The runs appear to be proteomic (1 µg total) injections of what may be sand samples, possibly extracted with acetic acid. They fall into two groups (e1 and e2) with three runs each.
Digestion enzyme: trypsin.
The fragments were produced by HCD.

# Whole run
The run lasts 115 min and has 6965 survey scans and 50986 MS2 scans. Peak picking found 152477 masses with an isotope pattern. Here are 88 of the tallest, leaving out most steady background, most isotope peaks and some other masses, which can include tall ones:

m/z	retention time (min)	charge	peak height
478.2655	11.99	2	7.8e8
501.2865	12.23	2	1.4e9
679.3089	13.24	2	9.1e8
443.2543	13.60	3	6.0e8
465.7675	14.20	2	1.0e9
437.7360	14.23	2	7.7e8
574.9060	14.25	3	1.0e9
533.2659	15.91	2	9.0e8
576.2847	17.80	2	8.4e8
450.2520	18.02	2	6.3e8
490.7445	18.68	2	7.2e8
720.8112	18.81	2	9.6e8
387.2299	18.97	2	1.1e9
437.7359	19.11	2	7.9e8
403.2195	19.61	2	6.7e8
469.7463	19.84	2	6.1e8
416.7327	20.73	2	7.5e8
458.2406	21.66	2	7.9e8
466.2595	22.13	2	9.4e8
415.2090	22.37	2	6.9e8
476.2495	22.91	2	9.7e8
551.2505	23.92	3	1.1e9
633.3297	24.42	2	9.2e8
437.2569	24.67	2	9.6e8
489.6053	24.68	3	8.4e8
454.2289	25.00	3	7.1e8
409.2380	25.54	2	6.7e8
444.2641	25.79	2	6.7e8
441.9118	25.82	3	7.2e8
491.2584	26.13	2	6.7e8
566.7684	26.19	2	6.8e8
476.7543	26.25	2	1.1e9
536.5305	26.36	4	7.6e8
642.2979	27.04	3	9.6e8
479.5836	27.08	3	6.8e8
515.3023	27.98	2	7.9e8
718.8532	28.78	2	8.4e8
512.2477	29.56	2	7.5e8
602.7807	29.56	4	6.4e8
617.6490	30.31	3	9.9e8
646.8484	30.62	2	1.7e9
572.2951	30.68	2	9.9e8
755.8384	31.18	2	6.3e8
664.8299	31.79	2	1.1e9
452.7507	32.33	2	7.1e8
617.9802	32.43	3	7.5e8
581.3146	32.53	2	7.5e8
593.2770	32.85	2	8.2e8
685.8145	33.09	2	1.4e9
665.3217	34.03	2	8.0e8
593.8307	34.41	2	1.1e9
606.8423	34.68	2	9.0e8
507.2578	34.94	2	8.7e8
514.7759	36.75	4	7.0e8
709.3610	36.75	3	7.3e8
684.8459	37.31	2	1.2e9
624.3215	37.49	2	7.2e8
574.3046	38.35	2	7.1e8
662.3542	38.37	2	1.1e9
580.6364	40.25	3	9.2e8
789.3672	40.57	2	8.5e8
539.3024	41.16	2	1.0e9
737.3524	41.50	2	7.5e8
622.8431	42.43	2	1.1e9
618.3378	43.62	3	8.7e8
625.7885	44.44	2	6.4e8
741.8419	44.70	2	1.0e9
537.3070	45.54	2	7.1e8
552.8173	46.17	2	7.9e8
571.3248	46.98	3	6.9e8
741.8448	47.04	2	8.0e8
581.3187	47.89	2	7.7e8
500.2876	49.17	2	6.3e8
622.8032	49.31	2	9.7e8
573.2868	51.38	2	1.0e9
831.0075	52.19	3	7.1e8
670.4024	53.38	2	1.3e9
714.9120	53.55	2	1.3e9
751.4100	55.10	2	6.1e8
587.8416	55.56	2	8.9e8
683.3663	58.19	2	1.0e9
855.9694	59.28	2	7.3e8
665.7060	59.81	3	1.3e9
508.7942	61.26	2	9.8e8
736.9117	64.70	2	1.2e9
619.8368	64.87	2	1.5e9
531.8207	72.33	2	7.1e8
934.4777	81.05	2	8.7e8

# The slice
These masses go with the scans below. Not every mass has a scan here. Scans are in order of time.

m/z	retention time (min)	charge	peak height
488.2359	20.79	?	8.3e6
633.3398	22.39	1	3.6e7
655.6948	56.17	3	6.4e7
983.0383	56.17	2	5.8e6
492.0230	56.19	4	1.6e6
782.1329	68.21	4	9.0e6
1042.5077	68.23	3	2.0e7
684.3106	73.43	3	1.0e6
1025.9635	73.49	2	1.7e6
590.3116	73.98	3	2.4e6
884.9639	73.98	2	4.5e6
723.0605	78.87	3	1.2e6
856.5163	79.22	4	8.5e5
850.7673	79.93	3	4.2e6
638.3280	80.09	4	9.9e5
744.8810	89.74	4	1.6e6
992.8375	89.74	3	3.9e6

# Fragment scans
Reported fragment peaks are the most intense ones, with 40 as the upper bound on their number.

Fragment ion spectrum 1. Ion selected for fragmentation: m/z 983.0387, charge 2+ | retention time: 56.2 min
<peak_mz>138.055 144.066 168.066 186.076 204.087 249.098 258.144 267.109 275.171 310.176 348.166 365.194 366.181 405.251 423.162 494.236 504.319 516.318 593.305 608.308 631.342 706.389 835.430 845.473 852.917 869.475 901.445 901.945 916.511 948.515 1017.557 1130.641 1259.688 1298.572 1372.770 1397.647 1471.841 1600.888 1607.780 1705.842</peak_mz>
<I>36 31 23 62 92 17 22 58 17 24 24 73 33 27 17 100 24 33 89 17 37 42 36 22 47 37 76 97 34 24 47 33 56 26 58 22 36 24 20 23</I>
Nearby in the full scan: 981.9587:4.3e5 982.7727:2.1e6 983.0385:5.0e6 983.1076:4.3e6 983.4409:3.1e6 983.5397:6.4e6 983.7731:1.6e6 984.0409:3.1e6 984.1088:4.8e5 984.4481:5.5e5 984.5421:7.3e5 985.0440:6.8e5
ID: VQHEVIELTATIDQLQK
Probability: 99%
Annotation:
275.171 → y2
516.318 → y4
631.342 → y5
845.473 → y7
916.511 → y8
1017.557 → y9
1130.641 → y10
1259.688 → y11
1372.770 → y12
1471.841 → y13
1600.888 → y14
869.475 → y15(2+)
365.194 → b3
494.236 → b4
593.305 → b5
706.389 → b6
835.430 → b7
948.515 → b8
258.144 → y2-NH3
348.166 → b3-NH3
249.098 → internal HE-H2O
267.109 → internal HE
366.181 → internal HEV

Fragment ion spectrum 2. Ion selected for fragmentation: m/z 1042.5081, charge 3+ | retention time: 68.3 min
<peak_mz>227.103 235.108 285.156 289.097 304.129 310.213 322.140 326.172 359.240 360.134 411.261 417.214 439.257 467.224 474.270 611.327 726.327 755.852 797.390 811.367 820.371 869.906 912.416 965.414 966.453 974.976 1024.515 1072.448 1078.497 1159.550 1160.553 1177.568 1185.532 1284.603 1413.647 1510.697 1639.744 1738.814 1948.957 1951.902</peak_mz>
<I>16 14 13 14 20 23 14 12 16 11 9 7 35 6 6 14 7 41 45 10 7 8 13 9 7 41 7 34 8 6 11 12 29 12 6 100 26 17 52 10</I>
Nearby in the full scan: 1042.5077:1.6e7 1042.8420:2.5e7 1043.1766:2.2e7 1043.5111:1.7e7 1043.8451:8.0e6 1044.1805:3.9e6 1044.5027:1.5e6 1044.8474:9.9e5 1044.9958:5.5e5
ID: YASIC[Carbamidomethyl]QANGLVPIVEPEVLC[Carbamidomethyl]DGEHDLAR
Probability: 99%
Annotation:
359.240 → y3
474.270 → y4
611.327 → y5
797.390 → y7
912.416 → y8
1072.448 → y9
1185.532 → y10
1284.603 → y11
1413.647 → y12
1510.697 → y13
755.852 → y13(2+)
1639.744 → y14
820.371 → y14(2+)
1738.814 → y15
869.906 → y15(2+)
1948.957 → y17
974.976 → y17(2+)
1024.515 → y18(2+)
235.108 → b2
322.140 → b3
965.414 → b9
1078.497 → b10
1177.568 → b11
811.367 → y14-H2O(2+)
304.129 → b3-H2O
417.214 → b4-H2O
1159.550 → b11-H2O
227.103 → internal EP
285.156 → internal NGL
289.097 → internal C[Carbamidomethyl]Q
310.213 → internal LVP
326.172 → internal VEP
360.134 → internal C[Carbamidomethyl]QA
439.257 → internal PIVE

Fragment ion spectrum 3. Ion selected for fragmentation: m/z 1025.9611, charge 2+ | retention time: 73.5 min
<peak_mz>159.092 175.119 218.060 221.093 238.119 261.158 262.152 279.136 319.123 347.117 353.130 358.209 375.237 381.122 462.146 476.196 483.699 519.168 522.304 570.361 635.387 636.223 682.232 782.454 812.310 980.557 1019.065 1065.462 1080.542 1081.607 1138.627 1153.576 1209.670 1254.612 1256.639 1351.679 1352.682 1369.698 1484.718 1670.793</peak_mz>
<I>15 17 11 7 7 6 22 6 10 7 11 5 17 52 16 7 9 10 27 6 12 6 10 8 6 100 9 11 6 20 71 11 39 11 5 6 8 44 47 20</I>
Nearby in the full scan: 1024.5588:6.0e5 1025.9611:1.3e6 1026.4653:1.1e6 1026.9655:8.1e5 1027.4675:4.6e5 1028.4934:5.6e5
ID: YGC[Carbamidomethyl]WDC[Carbamidomethyl]AGTPTFLFISR
Probability: 99%
Annotation:
175.119 → y1
262.152 → y2
375.237 → y3
522.304 → y4
635.387 → y5
782.454 → y6
980.557 → y8
1081.607 → y9
1138.627 → y10
1209.670 → y11
1369.698 → y12
1484.718 → y13
1670.793 → y14
221.093 → b2
381.122 → b3
682.232 → b5
358.209 → y3-NH3
1351.679 → y12-H2O
1352.682 → y12-NH3
353.130 → a3
218.060 → internal GC[Carbamidomethyl]
261.158 → internal FL
319.123 → internal C[Carbamidomethyl]W-CO
347.117 → internal C[Carbamidomethyl]W
462.146 → internal C[Carbamidomethyl]WD
519.168 → internal GC[Carbamidomethyl]WD
159.092 → immonium W

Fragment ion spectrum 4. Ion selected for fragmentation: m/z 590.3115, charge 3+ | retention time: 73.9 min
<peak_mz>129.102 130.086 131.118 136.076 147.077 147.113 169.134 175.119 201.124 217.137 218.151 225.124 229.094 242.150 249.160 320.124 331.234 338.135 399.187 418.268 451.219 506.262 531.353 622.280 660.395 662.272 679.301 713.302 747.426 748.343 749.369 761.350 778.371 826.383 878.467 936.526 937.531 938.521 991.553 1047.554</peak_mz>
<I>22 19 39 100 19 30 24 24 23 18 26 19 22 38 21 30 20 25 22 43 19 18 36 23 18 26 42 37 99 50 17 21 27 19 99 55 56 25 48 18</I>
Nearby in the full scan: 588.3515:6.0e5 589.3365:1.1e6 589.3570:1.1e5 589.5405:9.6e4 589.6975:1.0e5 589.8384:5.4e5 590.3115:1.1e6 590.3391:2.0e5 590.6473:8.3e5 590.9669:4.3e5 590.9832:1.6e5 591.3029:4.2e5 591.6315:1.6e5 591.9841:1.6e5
ID: SSYLNNVLMSELSLAK
Probability: 99%
Annotation:
147.113 → y1
218.151 → y2
331.234 → y3
418.268 → y4
531.353 → y5
660.395 → y6
747.426 → y7
878.467 → y8
991.553 → y9
338.135 → b3
451.219 → b4
679.301 → b6
778.371 → b7
129.102 → y1-H2O
130.086 → y1-NH3
201.124 → y2-NH3
320.124 → b3-H2O
761.350 → b7-NH3
147.077 → a2
229.094 → internal NN
136.076 → immonium Y

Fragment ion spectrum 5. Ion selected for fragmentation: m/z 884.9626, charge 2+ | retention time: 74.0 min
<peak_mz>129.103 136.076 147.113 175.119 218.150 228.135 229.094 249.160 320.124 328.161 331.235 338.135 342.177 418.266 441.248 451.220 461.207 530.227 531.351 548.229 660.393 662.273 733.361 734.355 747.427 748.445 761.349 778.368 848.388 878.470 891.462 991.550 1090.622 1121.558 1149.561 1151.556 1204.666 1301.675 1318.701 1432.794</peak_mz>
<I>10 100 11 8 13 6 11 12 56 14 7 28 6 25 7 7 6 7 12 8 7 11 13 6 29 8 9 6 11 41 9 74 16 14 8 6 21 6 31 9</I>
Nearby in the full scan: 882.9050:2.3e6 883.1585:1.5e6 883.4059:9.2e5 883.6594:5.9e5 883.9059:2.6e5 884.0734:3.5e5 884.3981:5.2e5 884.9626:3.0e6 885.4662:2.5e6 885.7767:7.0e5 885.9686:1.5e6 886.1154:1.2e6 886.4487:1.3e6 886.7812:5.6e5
Same neutral mass as scan 4, at another charge and at about the same time. The peaks in common include scan 4's y2, y3, y4, y5, y6, y7, y8 and y9.
ID: SSYLNNVLMSELSLAK
Probability: 99%
Annotation:
147.113 → y1
218.150 → y2
331.235 → y3
418.266 → y4
531.351 → y5
660.393 → y6
747.427 → y7
878.470 → y8
991.550 → y9
1090.622 → y10
1204.666 → y11
1318.701 → y12
338.135 → b3
451.220 → b4
778.368 → b7
891.462 → b8
129.103 → y1-H2O
1301.675 → y12-NH3
320.124 → b3-H2O
662.273 → b6-NH3
761.349 → b7-NH3
228.135 → internal LN
229.094 → internal NN
328.161 → internal NNV
342.177 → internal LNN
441.248 → internal LNNV
461.207 → internal LMSE
136.076 → immonium Y

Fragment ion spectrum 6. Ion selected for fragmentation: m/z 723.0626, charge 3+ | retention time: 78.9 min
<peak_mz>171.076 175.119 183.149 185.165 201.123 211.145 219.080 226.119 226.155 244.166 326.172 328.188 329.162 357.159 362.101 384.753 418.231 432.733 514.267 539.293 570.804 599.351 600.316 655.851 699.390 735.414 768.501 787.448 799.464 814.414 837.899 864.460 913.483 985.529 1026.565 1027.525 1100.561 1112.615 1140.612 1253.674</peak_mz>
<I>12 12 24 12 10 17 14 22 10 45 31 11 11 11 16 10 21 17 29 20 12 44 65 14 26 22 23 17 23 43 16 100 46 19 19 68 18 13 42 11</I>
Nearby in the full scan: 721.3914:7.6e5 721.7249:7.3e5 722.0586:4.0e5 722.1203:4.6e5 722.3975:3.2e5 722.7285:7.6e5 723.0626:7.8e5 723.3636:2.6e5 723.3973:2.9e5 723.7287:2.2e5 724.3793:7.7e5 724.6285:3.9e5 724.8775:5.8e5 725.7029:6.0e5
ID: N[Deamidated]GRPLPVEYLLVDVPAGMPK as its M+1 isotope
Probability: 90%
Annotation:
244.166 → y2
600.316 → y6
699.390 → y7
814.414 → y8
913.483 → y9
1026.565 → y10
329.162 → b3
539.293 → b5
735.414 → b7
864.460 → b8
432.733 → b8(2+)
1027.525 → b9
514.267 → b9(2+)
1140.612 → b10
570.804 → b10(2+)
1253.674 → b11
226.155 → y2-H2O
1112.615 → a10
183.149 → internal PL-CO
211.145 → internal PL
226.119 → internal PAG
326.172 → internal PVE
328.188 → internal LVD
357.159 → internal PAGM

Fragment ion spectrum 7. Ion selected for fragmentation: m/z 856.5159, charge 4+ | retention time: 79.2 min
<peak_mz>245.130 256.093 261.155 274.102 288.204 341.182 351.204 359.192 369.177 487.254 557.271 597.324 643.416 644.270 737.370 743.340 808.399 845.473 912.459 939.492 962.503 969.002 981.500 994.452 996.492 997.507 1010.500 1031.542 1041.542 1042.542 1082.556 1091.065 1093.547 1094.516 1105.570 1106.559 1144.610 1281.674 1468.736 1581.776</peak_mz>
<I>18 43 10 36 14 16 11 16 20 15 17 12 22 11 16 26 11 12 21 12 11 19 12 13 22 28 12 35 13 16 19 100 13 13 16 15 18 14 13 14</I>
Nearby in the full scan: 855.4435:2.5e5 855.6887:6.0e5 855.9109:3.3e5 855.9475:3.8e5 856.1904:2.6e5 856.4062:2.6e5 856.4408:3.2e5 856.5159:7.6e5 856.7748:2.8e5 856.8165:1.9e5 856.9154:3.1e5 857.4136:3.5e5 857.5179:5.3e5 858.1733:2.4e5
ID: unidentified

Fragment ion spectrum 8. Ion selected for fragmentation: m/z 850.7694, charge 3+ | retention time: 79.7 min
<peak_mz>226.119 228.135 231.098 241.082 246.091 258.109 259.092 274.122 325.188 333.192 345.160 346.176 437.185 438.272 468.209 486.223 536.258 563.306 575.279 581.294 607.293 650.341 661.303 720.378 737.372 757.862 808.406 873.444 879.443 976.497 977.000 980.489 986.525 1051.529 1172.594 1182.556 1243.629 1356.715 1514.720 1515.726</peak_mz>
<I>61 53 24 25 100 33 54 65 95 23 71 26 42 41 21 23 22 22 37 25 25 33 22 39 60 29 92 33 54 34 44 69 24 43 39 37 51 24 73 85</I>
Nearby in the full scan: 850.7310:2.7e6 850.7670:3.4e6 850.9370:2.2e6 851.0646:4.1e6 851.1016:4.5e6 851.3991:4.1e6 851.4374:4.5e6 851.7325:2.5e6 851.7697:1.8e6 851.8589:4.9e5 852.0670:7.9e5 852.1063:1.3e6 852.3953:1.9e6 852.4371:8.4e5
ID: EEINLPQVIPHNMQEFVAQWK
Probability: 90%
Annotation:
333.192 → y2
1514.720 → y12
757.862 → y12(2+)
976.497 → y16(2+)
259.092 → b2
486.223 → b4
575.279 → y9-NH3(2+)
241.082 → b2-H2O
468.209 → b4-H2O
581.294 → b5-H2O
231.098 → a2
325.188 → internal NLP
438.272 → internal INLP
977.000 → y16(2+) iso1
1515.726 → y12 iso1
Probably co-isolated: LC[Carbamidomethyl]YVALDFEQEMATAASSSSLEK, 3+, precursor 850.73. Ions: b2 274.122, b3 437.185, b4 536.258, y5 563.306, b5 607.293, b6 720.378, y7 737.372, y8 808.406, y9 879.443, y10 980.489, y11 1051.529

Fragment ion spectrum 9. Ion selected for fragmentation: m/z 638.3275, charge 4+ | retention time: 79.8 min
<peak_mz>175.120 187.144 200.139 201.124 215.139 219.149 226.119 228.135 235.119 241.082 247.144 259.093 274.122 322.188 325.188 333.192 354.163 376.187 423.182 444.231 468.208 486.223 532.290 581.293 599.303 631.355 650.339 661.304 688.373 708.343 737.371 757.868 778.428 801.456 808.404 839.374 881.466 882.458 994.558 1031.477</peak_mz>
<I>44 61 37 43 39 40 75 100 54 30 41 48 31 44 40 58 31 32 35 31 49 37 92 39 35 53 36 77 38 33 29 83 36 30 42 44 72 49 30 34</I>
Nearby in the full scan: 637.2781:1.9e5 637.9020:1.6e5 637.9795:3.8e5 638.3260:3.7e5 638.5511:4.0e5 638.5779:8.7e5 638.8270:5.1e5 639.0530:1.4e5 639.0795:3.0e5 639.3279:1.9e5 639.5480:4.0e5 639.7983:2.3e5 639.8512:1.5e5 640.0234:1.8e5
The same neutral mass as scan 8, in a different charge state and at about the same time. The peaks in common include scan 8's b2, b4, y2 and y12(2+).
ID: EEINLPQVIPHNMQEFVAQWK
Probability: 90%
Annotation:
333.192 → y2
532.290 → y4
631.355 → y5
778.428 → y6
757.868 → y12(2+)
259.093 → b2
486.223 → b4
599.303 → b5
444.231 → y3-NH3
241.082 → b2-H2O
354.163 → b3-H2O
468.208 → b4-H2O
581.293 → b5-H2O
325.188 → internal NLP
376.187 → internal EFV

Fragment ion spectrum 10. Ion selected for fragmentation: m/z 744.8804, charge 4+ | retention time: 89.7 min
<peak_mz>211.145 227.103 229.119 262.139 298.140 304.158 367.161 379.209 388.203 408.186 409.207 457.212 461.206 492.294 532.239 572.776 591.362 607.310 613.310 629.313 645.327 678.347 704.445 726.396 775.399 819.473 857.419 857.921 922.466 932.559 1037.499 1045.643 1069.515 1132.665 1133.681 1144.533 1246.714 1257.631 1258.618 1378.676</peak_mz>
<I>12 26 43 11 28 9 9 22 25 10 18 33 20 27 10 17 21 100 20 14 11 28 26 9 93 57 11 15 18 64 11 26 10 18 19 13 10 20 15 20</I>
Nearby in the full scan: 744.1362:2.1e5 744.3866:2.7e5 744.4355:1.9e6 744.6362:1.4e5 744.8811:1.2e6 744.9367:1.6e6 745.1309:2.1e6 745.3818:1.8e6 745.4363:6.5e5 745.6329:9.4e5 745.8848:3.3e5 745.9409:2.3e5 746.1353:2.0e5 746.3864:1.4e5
ID: EVLPEASFIFTNHIPLMDFPAPTFDK
Probability: 90%
Annotation:
262.139 → y2
409.207 → y3
607.310 → y5
304.158 → y5(2+)
678.347 → y6
775.399 → y7
388.203 → y7(2+)
922.466 → y8
1037.499 → y9
1378.676 → y12
229.119 → b2
298.140 → internal PEA
457.212 → internal PLMD
461.206 → internal PTFD
532.239 → internal PEASF
645.327 → internal PEASFI
Probably co-isolated: LGANSLLDLVIFGR, 2+, precursor 744.44. Ions: y3 379.209, y4 492.294, y5 591.362, y6 704.445, y7 819.473, y8 932.559, y9 1045.643, y11 1246.714

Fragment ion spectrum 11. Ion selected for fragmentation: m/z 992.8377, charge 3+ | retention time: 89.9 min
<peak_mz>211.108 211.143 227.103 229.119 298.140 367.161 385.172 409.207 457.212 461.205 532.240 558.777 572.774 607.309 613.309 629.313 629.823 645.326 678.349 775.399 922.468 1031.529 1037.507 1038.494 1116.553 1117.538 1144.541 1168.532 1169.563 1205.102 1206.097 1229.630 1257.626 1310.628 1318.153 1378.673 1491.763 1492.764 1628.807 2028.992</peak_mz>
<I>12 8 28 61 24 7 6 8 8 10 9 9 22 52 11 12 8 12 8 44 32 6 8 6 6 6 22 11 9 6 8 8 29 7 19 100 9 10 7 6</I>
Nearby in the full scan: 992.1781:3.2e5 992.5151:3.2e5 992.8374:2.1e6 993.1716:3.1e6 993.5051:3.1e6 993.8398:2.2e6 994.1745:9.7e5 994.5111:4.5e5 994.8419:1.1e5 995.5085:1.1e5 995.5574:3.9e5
The same neutral mass as scan 10, in a different charge state and at about the same time. Recurring here: that scan's b2, y3, y5, y6, y7, y8, y9 and y12.
ID: EVLPEASFIFTNHIPLMDFPAPTFDK
Probability: 99%
Annotation:
409.207 → y3
607.309 → y5
678.349 → y6
775.399 → y7
922.468 → y8
1037.507 → y9
1168.532 → y10
1378.673 → y12
1491.763 → y13
1628.807 → y14
1205.102 → y21(2+)
1318.153 → y23(2+)
229.119 → b2
1117.538 → y19-NH3(2+)
211.108 → b2-H2O
211.143 → internal LP
227.103 → internal PE
298.140 → internal PEA
385.172 → internal PEAS
457.212 → internal PLMD
461.205 → internal PTFD
532.240 → internal PEASF
645.326 → internal PEASFI
1492.764 → y13 iso1

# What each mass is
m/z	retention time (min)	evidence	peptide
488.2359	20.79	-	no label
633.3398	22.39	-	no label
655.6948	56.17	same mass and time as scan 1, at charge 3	VQHEVIELTATIDQLQK
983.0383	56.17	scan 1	VQHEVIELTATIDQLQK
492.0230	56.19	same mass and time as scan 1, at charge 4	VQHEVIELTATIDQLQK
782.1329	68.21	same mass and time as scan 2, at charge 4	YASIC[Carbamidomethyl]QANGLVPIVEPEVLC[Carbamidomethyl]DGEHDLAR
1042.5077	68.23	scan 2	YASIC[Carbamidomethyl]QANGLVPIVEPEVLC[Carbamidomethyl]DGEHDLAR
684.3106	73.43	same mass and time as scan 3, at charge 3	YGC[Carbamidomethyl]WDC[Carbamidomethyl]AGTPTFLFISR
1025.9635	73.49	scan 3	YGC[Carbamidomethyl]WDC[Carbamidomethyl]AGTPTFLFISR
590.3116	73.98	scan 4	SSYLNNVLMSELSLAK
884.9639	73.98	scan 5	SSYLNNVLMSELSLAK
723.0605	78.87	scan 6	N[Deamidated]GRPLPVEYLLVDVPAGMPK as its M+1 isotope
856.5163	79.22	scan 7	no label
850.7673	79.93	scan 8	EEINLPQVIPHNMQEFVAQWK
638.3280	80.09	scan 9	EEINLPQVIPHNMQEFVAQWK
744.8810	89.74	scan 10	EVLPEASFIFTNHIPLMDFPAPTFDK
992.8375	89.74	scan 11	EVLPEASFIFTNHIPLMDFPAPTFDK